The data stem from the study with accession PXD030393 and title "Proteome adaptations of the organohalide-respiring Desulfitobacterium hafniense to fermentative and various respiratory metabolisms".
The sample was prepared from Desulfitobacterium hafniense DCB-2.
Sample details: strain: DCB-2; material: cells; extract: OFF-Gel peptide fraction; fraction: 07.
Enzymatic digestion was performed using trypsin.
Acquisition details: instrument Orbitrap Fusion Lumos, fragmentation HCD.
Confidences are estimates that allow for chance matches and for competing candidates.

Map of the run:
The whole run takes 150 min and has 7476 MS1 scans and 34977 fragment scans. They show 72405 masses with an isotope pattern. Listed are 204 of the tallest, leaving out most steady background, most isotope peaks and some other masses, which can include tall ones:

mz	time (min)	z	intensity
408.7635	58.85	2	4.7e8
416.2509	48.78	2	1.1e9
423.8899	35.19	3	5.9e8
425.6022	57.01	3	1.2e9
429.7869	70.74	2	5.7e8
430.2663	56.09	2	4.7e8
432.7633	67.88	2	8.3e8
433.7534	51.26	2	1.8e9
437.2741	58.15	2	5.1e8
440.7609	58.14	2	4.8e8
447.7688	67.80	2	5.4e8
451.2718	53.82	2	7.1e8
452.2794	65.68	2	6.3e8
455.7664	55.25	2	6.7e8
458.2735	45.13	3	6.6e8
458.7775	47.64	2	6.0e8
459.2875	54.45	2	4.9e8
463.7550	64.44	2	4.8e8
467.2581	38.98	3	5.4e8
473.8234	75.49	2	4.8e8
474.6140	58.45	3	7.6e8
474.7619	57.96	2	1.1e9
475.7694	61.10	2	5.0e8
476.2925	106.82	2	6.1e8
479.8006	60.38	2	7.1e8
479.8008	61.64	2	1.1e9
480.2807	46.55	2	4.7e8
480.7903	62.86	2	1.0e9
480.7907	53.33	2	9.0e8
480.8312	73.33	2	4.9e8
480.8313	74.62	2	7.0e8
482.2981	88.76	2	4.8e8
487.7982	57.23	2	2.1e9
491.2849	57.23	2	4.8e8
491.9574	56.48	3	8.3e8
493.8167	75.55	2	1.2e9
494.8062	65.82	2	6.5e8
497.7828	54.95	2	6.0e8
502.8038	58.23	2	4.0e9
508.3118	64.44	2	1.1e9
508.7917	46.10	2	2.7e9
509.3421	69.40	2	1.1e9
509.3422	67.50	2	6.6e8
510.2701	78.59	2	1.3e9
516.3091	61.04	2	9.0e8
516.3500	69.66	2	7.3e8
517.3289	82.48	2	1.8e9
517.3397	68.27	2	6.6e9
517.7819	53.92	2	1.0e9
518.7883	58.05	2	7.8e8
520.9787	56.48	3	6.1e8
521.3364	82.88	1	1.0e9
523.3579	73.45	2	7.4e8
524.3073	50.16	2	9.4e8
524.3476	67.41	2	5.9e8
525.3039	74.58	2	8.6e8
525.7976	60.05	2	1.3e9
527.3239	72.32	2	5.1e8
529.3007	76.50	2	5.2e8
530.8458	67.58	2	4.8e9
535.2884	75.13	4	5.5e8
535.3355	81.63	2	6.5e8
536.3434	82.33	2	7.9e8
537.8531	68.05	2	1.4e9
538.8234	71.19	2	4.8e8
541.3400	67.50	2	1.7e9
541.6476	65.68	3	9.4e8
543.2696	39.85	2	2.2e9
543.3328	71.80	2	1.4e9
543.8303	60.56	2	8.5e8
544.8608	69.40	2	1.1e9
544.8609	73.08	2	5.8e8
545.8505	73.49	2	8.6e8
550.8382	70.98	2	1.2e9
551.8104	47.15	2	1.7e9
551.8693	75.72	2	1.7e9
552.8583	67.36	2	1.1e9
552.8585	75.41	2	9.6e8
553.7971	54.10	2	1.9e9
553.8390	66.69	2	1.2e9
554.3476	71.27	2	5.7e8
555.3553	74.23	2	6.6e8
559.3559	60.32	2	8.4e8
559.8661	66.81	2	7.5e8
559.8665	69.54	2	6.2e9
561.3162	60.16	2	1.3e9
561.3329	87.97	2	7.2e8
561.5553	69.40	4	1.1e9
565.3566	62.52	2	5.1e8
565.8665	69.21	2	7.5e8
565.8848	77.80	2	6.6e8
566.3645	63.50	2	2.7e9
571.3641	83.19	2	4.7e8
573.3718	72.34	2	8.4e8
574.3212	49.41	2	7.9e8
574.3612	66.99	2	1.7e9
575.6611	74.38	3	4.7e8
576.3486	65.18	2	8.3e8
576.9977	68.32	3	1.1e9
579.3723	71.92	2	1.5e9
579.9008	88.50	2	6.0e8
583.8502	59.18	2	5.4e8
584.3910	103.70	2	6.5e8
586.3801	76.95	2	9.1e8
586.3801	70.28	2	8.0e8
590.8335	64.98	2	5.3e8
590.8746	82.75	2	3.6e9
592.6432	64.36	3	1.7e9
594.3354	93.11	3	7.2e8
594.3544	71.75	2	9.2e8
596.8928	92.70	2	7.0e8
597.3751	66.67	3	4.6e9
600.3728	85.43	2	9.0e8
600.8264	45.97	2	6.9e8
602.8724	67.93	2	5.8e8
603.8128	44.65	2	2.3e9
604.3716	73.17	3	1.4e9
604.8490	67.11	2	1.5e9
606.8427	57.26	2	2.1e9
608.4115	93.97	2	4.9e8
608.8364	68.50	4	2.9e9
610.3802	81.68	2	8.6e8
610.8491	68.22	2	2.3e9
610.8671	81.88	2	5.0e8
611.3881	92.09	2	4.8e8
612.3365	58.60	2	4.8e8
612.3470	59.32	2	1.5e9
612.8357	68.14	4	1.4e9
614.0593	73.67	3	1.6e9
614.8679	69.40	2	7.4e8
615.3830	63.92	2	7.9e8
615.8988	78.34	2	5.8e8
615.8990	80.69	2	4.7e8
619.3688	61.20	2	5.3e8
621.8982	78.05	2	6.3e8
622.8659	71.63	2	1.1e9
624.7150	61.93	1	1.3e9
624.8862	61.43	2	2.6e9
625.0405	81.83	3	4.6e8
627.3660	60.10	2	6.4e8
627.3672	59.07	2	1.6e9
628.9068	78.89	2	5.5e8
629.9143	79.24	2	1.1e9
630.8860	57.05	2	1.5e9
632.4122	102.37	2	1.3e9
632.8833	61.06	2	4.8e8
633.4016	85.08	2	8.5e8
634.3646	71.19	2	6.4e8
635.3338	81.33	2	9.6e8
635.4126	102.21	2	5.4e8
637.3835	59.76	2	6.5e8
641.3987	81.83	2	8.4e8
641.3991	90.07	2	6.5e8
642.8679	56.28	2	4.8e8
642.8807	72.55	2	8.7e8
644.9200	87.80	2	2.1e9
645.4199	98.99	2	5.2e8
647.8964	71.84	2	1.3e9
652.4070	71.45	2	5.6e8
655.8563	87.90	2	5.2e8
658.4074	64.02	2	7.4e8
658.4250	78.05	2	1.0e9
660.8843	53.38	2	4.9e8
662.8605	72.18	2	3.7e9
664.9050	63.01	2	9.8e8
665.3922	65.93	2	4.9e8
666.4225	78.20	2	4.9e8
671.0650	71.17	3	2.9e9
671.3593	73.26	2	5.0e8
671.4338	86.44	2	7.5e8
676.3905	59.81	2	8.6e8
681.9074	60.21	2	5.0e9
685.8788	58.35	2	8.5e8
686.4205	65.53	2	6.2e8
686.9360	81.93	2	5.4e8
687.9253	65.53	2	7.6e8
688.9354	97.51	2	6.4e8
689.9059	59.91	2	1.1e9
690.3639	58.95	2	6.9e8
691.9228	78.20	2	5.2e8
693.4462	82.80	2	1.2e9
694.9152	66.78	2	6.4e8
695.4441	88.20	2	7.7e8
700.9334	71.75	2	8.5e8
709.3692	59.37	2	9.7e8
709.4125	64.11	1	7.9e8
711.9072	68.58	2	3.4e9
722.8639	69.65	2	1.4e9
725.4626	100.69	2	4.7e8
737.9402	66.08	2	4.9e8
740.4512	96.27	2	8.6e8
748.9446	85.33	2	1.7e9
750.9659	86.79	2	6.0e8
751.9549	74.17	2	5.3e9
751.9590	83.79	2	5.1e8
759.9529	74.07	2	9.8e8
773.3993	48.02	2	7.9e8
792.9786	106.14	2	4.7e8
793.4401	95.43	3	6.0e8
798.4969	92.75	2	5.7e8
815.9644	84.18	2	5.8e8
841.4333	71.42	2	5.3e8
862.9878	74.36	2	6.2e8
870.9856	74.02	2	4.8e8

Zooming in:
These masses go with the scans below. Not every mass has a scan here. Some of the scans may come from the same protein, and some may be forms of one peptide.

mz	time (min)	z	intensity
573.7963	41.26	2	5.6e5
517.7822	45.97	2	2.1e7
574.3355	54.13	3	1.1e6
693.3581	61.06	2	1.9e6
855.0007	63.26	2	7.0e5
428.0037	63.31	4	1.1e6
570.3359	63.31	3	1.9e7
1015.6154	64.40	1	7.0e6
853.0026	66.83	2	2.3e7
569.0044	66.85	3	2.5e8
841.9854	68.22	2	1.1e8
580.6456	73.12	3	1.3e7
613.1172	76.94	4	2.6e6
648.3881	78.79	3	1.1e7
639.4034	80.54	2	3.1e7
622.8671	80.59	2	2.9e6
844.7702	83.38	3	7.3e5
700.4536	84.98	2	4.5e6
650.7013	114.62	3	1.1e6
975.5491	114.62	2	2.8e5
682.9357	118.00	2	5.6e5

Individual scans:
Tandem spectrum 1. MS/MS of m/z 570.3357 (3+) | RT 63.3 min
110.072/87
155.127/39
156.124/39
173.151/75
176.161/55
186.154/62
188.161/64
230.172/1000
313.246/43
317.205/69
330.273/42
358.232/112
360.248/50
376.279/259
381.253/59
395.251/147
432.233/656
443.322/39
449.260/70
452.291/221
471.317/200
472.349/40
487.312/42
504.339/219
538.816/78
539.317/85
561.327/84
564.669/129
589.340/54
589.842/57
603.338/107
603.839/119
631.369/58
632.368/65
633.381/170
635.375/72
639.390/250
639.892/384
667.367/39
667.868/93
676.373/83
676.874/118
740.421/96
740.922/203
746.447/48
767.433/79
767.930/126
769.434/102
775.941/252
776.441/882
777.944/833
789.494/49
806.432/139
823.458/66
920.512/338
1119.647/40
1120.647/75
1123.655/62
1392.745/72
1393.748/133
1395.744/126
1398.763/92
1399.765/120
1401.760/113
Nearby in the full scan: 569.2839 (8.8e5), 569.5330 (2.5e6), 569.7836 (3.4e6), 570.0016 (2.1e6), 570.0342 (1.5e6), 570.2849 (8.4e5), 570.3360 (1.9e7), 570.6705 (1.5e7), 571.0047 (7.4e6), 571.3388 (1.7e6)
Putative peptide: [TMT6plex]-SDK[TMT6plex]PW[Trp->Kynurenin]EQK[TMT6plex] (90%)
What each peak is: y1 at 376.279, y2 at 504.339, y3 at 633.381, y4 at 823.458, y5 at 920.512, y6^2 at 639.390, b1 at 317.205, b2 at 432.233, b3 at 789.494, b3^2 at 395.251, b5^2 at 538.816, b6^2 at 603.338, b7^2 at 667.367, y2-17 at 487.312, y4-17 at 806.432, tag ion at 230.172, b5^2 iso1 at 539.317, b6^2 iso1 at 603.839, y6^2 iso1 at 639.892

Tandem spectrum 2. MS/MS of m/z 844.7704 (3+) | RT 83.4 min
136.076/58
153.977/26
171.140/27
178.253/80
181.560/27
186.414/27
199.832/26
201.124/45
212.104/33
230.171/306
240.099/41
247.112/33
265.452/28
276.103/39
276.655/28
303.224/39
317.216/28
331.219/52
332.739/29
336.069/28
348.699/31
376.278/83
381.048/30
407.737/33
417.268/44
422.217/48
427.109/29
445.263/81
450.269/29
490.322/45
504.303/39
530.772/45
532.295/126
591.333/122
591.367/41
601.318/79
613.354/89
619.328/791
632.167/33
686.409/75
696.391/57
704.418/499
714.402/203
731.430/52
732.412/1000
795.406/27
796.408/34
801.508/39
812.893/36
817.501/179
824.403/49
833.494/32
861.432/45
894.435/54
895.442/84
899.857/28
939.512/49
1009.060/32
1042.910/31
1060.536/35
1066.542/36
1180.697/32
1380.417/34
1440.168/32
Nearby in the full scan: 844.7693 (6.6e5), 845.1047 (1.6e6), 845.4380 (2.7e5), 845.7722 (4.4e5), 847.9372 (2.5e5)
Putative peptide: [TMT6plex]-NTPATM[Oxidation]QAYLEQSFNTNK[TMT6plex] (90%)
What each peak is: y1 at 376.278, y2 at 490.322, y3 at 591.367, y6 at 939.512, b2 at 445.263, b4 at 613.354, b5 at 714.402, b6 at 861.432, b8 at 1060.536, b5-18 at 696.391, a2 at 417.268, a5 at 686.409, imm. Y at 136.076, tag ion at 230.171

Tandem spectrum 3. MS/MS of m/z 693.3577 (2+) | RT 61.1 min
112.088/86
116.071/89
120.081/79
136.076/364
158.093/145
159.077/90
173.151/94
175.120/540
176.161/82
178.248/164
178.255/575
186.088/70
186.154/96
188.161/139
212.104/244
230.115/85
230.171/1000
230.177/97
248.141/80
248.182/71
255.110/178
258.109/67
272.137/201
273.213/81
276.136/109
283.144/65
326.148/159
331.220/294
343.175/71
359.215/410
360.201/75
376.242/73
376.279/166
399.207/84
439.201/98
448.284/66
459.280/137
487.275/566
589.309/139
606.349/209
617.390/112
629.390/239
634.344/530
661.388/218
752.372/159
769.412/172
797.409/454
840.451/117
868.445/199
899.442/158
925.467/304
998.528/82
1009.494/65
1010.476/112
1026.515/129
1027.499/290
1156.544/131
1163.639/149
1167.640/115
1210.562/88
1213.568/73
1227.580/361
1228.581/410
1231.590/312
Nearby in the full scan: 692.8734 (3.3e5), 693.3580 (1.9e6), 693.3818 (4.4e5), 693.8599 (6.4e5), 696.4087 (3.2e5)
Putative peptide: [TMT6plex]-EQFYAGTANR (99%)
What each peak is: y1 at 175.120, y3 at 360.201, y6 at 589.309, y7 at 752.372, y8 at 899.442, y9 at 1027.499, b1 at 359.215, b2 at 487.275, b3 at 634.344, b4 at 797.409, b5 at 868.445, b6 at 925.467, b7 at 1026.515, y1-17 at 158.093, y2-17 at 272.137, y3-17 at 343.175, y9-17 at 1010.476, b7-17 at 1009.494, a1 at 331.220, a2 at 459.280, a3 at 606.349, a4 at 769.412, a5 at 840.451, GT internal at 159.077, AN internal at 186.088, AGT-18 internal at 212.104, AGT internal at 230.115, QF-28 internal at 248.141, QF internal at 276.136, QFY internal at 439.201, imm. R-17 at 112.088, imm. F at 120.081, imm. Y at 136.076, tag ion at 230.171

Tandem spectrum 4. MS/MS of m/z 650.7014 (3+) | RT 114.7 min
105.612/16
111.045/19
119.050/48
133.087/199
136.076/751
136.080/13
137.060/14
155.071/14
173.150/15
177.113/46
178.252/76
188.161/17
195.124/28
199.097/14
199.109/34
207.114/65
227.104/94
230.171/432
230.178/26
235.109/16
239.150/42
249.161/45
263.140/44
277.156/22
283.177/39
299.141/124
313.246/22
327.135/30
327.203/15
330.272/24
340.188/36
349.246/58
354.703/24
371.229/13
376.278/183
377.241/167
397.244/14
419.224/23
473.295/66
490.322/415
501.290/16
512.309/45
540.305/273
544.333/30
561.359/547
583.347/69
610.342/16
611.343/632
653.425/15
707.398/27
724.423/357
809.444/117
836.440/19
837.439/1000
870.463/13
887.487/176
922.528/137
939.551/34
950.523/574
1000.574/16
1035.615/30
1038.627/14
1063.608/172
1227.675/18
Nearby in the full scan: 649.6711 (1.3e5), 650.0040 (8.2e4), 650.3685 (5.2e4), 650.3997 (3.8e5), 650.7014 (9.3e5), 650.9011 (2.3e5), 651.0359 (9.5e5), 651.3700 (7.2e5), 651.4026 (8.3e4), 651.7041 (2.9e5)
Putative peptide: [TMT6plex]-FYAPELLYYANK[TMT6plex] (99%)
What each peak is: y1 at 376.278, y2 at 490.322, y3 at 561.359, y4 at 724.423, y5 at 887.487, y6 at 1000.574, b1 at 377.241, b2 at 540.305, b3 at 611.343, b5 at 837.439, b6 at 950.523, b7 at 1063.608, y2-17 at 473.295, y3-17 at 544.333, y4-17 at 707.398, y5-17 at 870.463, a1 at 349.246, a2 at 512.309, a3 at 583.347, a5 at 809.444, a6 at 922.528, a7 at 1035.615, PE-28 internal at 199.109, YA-28 internal at 207.114, PE internal at 227.104, YA internal at 235.109, LY-28 internal at 249.161, LY internal at 277.156, YY-28 internal at 299.141, YY internal at 327.135, PEL internal at 340.188, imm. Y at 136.076, tag ion at 230.171

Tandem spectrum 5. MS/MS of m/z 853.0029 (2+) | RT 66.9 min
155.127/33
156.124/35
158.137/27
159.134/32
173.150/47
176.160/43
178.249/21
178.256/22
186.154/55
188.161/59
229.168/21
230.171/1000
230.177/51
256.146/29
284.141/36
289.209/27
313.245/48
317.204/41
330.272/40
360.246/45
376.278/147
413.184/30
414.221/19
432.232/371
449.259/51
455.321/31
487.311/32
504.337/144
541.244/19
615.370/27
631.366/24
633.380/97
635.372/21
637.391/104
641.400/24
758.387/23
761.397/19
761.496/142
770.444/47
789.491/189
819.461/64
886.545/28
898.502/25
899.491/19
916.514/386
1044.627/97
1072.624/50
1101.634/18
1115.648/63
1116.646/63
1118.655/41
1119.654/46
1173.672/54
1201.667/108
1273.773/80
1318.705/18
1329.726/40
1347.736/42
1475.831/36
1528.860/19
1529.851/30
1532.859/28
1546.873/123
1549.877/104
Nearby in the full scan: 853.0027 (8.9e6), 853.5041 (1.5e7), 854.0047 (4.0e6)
Relative to scan 1, this peptide measures about 3.99 Da lighter. Shared peaks include that scan's b1, b2, b3, y1, y2 and y3. Moved by the same mass, divided by the ion's charge: scan 1's y4 to 819.461, y5 to 916.514, y6^2 to 637.391.
Putative peptide: [TMT6plex]-SDK[TMT6plex]PWEQK[TMT6plex] (99%)
What each peak is: y1 at 376.278, y2 at 504.337, y3 at 633.380, y4 at 819.461, y5 at 916.514, y6 at 1273.773, y6^2 at 637.391, b1 at 317.204, b2 at 432.232, b3 at 789.491, b4 at 886.545, b5 at 1072.624, b6 at 1201.667, b7 at 1329.726, y2-17 at 487.311, y3-18 at 615.370, y5-18 at 898.502, y5-17 at 899.491, b2-18 at 414.221, a1 at 289.209, a3 at 761.496, a5 at 1044.627, a6 at 1173.672, PW-28 internal at 256.146, PW internal at 284.141, PWE internal at 413.184, K[TMT6plex]P internal at 455.321, PWEQ internal at 541.244, K[TMT6plex]PW internal at 641.400, K[TMT6plex]PWE internal at 770.444, tag ion at 230.171

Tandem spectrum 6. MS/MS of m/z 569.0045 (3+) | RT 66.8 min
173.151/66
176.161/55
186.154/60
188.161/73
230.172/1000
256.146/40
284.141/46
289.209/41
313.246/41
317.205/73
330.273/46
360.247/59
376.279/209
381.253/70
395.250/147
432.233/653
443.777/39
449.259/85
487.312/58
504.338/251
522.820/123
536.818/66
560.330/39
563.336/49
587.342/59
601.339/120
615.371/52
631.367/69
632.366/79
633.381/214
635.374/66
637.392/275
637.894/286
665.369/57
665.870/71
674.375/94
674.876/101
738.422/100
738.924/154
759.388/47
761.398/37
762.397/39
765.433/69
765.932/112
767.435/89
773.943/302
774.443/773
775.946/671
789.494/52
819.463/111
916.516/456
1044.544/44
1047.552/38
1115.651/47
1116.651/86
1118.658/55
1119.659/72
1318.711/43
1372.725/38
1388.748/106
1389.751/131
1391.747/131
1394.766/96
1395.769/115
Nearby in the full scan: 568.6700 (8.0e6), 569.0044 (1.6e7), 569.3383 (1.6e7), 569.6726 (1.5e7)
Same neutral mass as scan 5, in a different charge state and at about the same time. Shared peaks include that scan's b2, b3, y1, y2, y3, y4, y5 and y6^2.
Putative peptide: [TMT6plex]-SDK[TMT6plex]PWEQK[TMT6plex] (99%)
What each peak is: y1 at 376.279, y2 at 504.338, y3 at 633.381, y4 at 819.463, y5 at 916.516, y6^2 at 637.392, b1 at 317.205, b2 at 432.233, b3 at 789.494, b3^2 at 395.250, b4^2 at 443.777, b5^2 at 536.818, b6^2 at 601.339, b7^2 at 665.369, y2-17 at 487.312, y3-18 at 615.371, a1 at 289.209, parent-17^3 at 563.336, tag ion at 230.172, y6^2 iso1 at 637.894, b7^2 iso1 at 665.870

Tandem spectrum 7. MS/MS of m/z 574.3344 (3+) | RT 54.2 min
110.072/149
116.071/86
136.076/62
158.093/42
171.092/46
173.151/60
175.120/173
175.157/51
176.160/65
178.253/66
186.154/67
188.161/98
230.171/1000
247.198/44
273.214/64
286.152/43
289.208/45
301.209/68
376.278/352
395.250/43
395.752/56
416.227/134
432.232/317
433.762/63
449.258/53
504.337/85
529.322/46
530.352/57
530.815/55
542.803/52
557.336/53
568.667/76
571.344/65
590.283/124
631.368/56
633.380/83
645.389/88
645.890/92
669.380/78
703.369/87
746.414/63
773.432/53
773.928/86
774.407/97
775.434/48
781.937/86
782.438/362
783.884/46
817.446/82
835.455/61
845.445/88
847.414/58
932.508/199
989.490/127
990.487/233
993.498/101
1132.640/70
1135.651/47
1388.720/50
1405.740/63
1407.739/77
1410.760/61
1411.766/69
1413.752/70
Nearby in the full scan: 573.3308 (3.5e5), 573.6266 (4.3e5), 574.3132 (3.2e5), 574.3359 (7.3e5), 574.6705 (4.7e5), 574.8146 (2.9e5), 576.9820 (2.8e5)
Against scan 6, the neutral mass is about 15.99 Da heavier. Shared peaks include scan 6's b2, b3^2, y1, y2 and y3. Moved by the same mass, divided by the ion's charge: that scan's y4 to 835.455, y5 to 932.508, y6^2 to 645.389.
Putative peptide: [TMT6plex]-SDK[TMT6plex]PW[Oxidation]EQK[TMT6plex] (90%)
What each peak is: y1 at 376.278, y2 at 504.337, y3 at 633.380, y4 at 835.455, y5 at 932.508, y6^2 at 645.389, b2 at 432.232, b3^2 at 395.250, y4-18 at 817.446, a1 at 289.208, tag ion at 230.171, y6^2 iso1 at 645.890

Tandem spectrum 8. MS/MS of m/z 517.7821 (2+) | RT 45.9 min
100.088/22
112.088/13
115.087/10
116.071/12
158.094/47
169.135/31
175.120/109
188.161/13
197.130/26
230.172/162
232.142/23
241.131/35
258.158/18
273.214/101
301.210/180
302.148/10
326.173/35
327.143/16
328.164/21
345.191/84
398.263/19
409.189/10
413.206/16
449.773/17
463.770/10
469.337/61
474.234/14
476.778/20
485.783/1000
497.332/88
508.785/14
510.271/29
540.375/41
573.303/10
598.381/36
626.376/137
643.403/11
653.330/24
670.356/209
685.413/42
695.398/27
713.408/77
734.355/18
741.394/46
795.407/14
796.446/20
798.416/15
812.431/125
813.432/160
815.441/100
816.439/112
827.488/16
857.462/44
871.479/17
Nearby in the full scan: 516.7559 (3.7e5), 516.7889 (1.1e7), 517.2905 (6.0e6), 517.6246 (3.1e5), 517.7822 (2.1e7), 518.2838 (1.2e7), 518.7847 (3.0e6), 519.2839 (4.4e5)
Putative peptide: [TMT6plex]-APVESM[Oxidation]R (99%)
What each peak is: y1 at 175.120, y3 at 409.189, y6 at 734.355, b1 at 301.210, b2 at 398.263, b3 at 497.332, b4 at 626.376, b5 at 713.408, y1-17 at 158.094, y2-64 at 258.158, y3-64 at 345.191, y4-64 at 474.234, y5-64 at 573.303, y6-64 at 670.356, b5-18 at 695.398, b6-64 at 796.446, a1 at 273.214, a3 at 469.337, a4 at 598.381, a5 at 685.413, parent-64^2 at 485.783, PVE internal at 326.173, PVES internal at 413.206, imm. R-17 at 112.088, tag ion at 230.172

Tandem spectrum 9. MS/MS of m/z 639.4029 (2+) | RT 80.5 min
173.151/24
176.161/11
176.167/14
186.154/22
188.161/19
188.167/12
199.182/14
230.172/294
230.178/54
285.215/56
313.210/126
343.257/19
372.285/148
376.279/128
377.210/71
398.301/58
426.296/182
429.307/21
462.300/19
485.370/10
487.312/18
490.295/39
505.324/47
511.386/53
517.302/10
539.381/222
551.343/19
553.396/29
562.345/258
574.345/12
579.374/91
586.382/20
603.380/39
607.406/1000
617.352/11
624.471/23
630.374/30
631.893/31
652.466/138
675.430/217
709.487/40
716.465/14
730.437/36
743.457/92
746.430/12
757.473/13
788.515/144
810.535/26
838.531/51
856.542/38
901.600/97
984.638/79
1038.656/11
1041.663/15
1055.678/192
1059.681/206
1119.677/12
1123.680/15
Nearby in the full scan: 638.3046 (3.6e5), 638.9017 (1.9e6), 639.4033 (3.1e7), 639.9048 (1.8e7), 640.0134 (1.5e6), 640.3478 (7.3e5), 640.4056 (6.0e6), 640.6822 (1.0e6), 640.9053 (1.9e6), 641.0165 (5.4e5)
Putative peptide: [TMT6plex]-M[Oxidation]IIIGEK[TMT6plex] (85%) / [TMT6plex]-M[Oxidation]ILIGEK[TMT6plex] (10%)
Mass alone cannot separate the I and L versions.
What each peak is (best match): y1 at 376.279, y2 at 505.324, y3 at 562.345, y4 at 675.430, y5 at 788.515, y6 at 901.600, b1 at 377.210, b2 at 490.295, b3 at 603.380, b4 at 716.465, y2-18 at 487.312, b2-64 at 426.296, b3-64 at 539.381, b4-64 at 652.466, b5-64 at 709.487, b6-64 at 838.531, a2 at 462.300, parent-64^2 at 607.406, tag ion at 230.172

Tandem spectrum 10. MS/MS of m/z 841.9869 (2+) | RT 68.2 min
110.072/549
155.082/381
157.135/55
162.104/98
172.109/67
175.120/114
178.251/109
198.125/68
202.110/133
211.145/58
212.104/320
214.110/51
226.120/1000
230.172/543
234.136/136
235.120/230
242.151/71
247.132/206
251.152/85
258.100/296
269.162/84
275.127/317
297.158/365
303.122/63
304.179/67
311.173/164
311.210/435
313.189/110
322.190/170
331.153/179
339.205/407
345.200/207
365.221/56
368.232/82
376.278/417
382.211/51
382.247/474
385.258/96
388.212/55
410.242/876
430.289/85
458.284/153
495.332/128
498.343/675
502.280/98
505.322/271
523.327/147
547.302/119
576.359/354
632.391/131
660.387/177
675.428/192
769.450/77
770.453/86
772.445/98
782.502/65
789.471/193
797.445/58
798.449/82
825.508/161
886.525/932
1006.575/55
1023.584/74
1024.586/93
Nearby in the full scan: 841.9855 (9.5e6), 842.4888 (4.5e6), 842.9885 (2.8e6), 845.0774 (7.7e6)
Putative peptide: unknown

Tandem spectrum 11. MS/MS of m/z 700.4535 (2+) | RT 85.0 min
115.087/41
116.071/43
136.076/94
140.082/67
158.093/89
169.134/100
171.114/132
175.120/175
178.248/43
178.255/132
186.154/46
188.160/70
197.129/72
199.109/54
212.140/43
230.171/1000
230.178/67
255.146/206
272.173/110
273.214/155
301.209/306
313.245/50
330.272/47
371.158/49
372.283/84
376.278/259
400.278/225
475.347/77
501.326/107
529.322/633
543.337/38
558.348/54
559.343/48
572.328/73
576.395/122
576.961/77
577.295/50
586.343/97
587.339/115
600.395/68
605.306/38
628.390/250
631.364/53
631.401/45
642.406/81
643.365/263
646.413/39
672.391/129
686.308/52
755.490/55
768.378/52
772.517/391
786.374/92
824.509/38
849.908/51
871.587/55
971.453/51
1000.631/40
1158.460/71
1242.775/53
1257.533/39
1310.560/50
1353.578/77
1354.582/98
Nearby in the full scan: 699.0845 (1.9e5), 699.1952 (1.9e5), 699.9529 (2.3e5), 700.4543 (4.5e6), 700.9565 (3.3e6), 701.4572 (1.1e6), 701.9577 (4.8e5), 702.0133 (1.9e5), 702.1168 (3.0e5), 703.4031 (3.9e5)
Putative peptide: [TMT6plex]-AVEVPVTVK[TMT6plex] (99%)
What each peak is: y1 at 376.278, y2 at 475.347, y3 at 576.395, y5 at 772.517, y6 at 871.587, y7 at 1000.631, b1 at 301.209, b2 at 400.278, b3 at 529.322, b4 at 628.390, b6 at 824.509, y5-17 at 755.490, a1 at 273.214, a2 at 372.283, a3 at 501.326, a4 at 600.395, tag ion at 230.171

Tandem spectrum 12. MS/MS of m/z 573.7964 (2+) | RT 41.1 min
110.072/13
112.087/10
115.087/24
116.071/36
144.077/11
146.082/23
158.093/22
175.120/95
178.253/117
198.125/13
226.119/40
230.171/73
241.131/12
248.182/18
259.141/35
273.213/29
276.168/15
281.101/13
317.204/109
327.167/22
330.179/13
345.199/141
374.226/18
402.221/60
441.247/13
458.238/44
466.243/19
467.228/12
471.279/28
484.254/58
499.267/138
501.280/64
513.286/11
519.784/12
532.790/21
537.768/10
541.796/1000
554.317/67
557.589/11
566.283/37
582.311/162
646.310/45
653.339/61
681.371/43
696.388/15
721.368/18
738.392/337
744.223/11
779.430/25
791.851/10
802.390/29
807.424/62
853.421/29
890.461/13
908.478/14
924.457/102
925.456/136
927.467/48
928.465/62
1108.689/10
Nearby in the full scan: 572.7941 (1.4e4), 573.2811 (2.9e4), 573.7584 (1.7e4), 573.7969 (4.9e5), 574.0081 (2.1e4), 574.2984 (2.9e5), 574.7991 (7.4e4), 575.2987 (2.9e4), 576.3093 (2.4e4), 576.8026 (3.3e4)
Putative peptide: no confident match

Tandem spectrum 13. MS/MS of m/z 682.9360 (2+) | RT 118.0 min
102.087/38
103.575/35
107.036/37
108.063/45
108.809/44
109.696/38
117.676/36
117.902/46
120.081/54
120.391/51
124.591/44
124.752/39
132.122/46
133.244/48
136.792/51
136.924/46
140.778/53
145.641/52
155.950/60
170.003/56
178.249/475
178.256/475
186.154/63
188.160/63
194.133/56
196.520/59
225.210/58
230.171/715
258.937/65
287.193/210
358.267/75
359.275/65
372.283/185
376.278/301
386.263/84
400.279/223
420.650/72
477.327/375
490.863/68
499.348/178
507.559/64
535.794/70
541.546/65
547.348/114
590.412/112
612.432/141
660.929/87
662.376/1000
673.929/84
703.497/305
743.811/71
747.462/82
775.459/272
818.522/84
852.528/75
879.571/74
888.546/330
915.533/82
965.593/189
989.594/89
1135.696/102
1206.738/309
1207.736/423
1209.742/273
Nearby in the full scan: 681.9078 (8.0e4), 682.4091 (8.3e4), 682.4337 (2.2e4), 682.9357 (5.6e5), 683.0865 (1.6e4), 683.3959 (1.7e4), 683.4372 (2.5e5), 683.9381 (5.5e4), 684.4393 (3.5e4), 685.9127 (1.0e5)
Putative peptide: [TMT6plex]-GLFDLLTK[TMT6plex] (99%)
What each peak is: y1 at 376.278, y2 at 477.327, y3 at 590.412, y4 at 703.497, y5 at 818.522, y6 at 965.593, b1 at 287.193, b2 at 400.279, b3 at 547.348, b4 at 662.376, b5 at 775.459, b6 at 888.546, b7 at 989.594, y1-18 at 358.267, a2 at 372.283, a5 at 747.462, parent-18^2 at 673.929, imm. F at 120.081, tag ion at 230.171

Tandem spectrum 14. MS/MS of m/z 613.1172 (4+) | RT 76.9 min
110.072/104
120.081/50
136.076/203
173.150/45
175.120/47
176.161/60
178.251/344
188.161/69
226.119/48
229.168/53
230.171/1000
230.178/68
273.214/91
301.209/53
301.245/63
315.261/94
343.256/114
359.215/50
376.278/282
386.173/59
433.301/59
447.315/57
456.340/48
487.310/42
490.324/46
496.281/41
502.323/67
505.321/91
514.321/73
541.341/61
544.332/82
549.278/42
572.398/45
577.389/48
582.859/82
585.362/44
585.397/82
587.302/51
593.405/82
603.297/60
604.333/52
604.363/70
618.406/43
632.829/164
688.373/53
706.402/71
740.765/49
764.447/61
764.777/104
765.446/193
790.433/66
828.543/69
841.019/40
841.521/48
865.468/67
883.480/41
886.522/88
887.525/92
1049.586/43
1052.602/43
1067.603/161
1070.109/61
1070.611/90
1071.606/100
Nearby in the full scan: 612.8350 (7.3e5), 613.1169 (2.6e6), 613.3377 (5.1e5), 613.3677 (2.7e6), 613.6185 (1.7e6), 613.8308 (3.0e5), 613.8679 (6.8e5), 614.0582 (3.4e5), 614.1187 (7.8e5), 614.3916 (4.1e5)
Putative peptide: [TMT6plex]-LK[TMT6plex]EC[Carbamidomethyl]C[Carbamidomethyl]DK[TMT6plex]PLLEK[TMT6plex] (90%)
What each peak is: y1 at 376.278, y2 at 505.321, y3 at 618.406, y5 at 828.543, y6^2 at 593.405, b1 at 343.256, b6^2 at 632.829, y2-18 at 487.310, a1 at 315.261, tag ion at 230.171

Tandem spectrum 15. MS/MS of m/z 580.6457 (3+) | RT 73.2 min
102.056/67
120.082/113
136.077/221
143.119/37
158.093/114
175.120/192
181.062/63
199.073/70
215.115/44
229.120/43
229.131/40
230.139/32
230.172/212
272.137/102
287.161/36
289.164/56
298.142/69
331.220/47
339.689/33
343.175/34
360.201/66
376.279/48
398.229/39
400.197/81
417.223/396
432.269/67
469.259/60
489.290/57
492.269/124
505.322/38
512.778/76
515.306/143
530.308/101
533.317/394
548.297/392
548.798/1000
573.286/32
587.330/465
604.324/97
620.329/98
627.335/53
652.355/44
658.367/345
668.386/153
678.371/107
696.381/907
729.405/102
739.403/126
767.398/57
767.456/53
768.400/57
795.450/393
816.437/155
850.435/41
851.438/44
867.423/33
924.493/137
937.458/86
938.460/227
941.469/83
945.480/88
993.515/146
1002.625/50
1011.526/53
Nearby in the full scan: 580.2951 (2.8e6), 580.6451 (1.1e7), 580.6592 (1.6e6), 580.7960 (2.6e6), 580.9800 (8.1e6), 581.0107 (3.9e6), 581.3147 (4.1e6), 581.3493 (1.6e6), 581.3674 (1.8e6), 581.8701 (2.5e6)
Putative peptide: no confident match

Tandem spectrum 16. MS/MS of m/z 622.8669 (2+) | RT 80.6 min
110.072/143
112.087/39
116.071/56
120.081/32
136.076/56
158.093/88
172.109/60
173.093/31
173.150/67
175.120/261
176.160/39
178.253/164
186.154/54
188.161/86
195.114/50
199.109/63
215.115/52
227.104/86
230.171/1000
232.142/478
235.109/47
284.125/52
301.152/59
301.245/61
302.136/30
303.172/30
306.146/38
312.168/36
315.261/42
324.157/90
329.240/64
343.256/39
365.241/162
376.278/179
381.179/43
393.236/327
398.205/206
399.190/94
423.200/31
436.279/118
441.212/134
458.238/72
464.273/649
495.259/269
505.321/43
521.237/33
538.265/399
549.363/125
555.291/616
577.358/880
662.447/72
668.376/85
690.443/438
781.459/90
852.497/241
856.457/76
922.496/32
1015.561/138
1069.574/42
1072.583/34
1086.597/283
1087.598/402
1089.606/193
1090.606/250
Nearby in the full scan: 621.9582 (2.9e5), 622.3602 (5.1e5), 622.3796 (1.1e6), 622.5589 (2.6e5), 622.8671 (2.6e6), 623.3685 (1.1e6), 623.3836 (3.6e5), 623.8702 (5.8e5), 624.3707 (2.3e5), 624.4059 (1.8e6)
Putative peptide: [TMT6plex]-YALIPPEGR (99%)
What each peak is: y1 at 175.120, y2 at 232.142, y4 at 458.238, y5 at 555.291, y6 at 668.376, y7 at 781.459, y8 at 852.497, b1 at 393.236, b2 at 464.273, b3 at 577.358, b4 at 690.443, y1-17 at 158.093, y2-17 at 215.115, y4-17 at 441.212, y5-17 at 538.265, a1 at 365.241, a2 at 436.279, a3 at 549.363, a4 at 662.447, PP internal at 195.114, PE-28 internal at 199.109, PE internal at 227.104, PEG internal at 284.125, PPE-18 internal at 306.146, PPE internal at 324.157, PPEG internal at 381.179, imm. R-17 at 112.087, imm. Y at 136.076, tag ion at 230.171

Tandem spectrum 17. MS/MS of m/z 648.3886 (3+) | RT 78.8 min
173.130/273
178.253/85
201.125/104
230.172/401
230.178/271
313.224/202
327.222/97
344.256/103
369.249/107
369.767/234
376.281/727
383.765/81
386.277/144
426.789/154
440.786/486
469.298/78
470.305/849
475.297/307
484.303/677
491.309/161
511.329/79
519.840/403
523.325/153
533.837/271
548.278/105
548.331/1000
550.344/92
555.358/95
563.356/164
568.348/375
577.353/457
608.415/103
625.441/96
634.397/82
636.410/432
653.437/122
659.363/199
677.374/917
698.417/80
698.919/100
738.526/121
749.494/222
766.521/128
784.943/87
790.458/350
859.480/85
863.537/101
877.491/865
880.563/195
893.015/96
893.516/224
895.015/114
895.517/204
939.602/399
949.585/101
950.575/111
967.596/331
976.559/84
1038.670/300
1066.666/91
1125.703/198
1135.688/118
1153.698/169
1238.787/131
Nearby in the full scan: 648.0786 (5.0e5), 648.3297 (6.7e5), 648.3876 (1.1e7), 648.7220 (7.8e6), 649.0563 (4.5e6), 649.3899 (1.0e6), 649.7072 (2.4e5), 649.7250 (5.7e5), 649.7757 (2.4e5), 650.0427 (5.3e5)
Putative peptide: [TMT6plex]-RPGLINSVSLEGDK[TMT6plex] (99%)
What each peak is: y1 at 376.281, y2 at 491.309, y3 at 548.331, y4 at 677.374, y5 at 790.458, y6 at 877.491, y7 at 976.559, b1 at 386.277, b4 at 653.437, b4^2 at 327.222, b5 at 766.521, b5^2 at 383.765, b6 at 880.563, b6^2 at 440.786, b7 at 967.596, b7^2 at 484.303, b8 at 1066.666, b8^2 at 533.837, b9 at 1153.698, b9^2 at 577.353, b11^2 at 698.417, y4-18 at 659.363, y6-18 at 859.480, b3-17 at 523.325, b4-17 at 636.410, b5-17 at 749.494, b6-17 at 863.537, b7-18 at 949.585, b7-17 at 950.575, b7-18^2 at 475.297, b9-18 at 1135.688, b9-18^2 at 568.348, a4 at 625.441, a5 at 738.526, a7 at 939.602, a8 at 1038.670, a9 at 1125.703, SL-28 internal at 173.130, SL internal at 201.125, tag ion at 230.172, b11^2 iso1 at 698.919

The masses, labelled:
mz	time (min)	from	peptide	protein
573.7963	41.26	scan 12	unassigned	-
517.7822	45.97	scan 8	[TMT6plex]-APVESM[Oxidation]R	aroE
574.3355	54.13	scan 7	[TMT6plex]-SDK[TMT6plex]PW[Oxidation]EQK[TMT6plex]	Hemerythrin-like metal-binding protein (B8FST2)
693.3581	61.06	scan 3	[TMT6plex]-EQFYAGTANR	tRNA-dihydrouridine synthase (B8FZE6)
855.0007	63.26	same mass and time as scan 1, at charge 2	[TMT6plex]-SDK[TMT6plex]PW[Trp->Kynurenin]EQK[TMT6plex]	Hemerythrin-like metal-binding protein (B8FST2)
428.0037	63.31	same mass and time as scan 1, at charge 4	[TMT6plex]-SDK[TMT6plex]PW[Trp->Kynurenin]EQK[TMT6plex]	Hemerythrin-like metal-binding protein (B8FST2)
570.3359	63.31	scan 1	[TMT6plex]-SDK[TMT6plex]PW[Trp->Kynurenin]EQK[TMT6plex]	Hemerythrin-like metal-binding protein (B8FST2)
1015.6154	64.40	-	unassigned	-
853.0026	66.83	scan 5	[TMT6plex]-SDK[TMT6plex]PWEQK[TMT6plex]	Hemerythrin-like metal-binding protein (B8FST2)
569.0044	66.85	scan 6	[TMT6plex]-SDK[TMT6plex]PWEQK[TMT6plex]	Hemerythrin-like metal-binding protein (B8FST2)
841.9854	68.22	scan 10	unassigned	-
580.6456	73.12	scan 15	unassigned	-
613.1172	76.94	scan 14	[TMT6plex]-LK[TMT6plex]EC[Carbamidomethyl]C[Carbamidomethyl]DK[TMT6plex]PLLEK[TMT6plex]	ALB of Bos taurus, a contaminant
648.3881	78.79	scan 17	[TMT6plex]-RPGLINSVSLEGDK[TMT6plex]	a variant or close relative of Dihydropteroate synthase DHPS (B8FSB1)
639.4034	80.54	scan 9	[TMT6plex]-M[Oxidation]IIIGEK[TMT6plex]	Dihydropteroate synthase DHPS (B8FSB1)
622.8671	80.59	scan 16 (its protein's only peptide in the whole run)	[TMT6plex]-YALIPPEGR	Cupin 2 conserved barrel domain protein (B8G124) (rests on one peptide)
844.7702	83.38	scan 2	[TMT6plex]-NTPATM[Oxidation]QAYLEQSFNTNK[TMT6plex]	Prolyl aminopeptidase (B8FTF8)
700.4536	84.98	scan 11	[TMT6plex]-AVEVPVTVK[TMT6plex]	tRNA-dihydrouridine synthase (B8FZE6)
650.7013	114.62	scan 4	[TMT6plex]-FYAPELLYYANK[TMT6plex]	ALB of Bos taurus, a contaminant
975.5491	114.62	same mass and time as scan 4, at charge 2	[TMT6plex]-FYAPELLYYANK[TMT6plex]	ALB of Bos taurus, a contaminant
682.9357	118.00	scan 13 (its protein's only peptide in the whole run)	[TMT6plex]-GLFDLLTK[TMT6plex]	Uncharacterized protein (B8FYC4) (rests on one peptide)

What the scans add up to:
- Scans 3 and 11: 2 peptides of tRNA-dihydrouridine synthase (Dhaf_0161, B8FZE6). These scans cover residues 131-139 and 174-183 of its 321 residues.
- Scans 4 and 14: 2 peptides of Albumin (ALB, P02769, Bos taurus), a common contaminant. These scans cover residues 172-183 and 298-309 of its 607 residues.
- Scans 9 and 17: 2 peptides of Dihydropteroate synthase DHPS (Dhaf_3883, B8FSB1) or of its close relatives.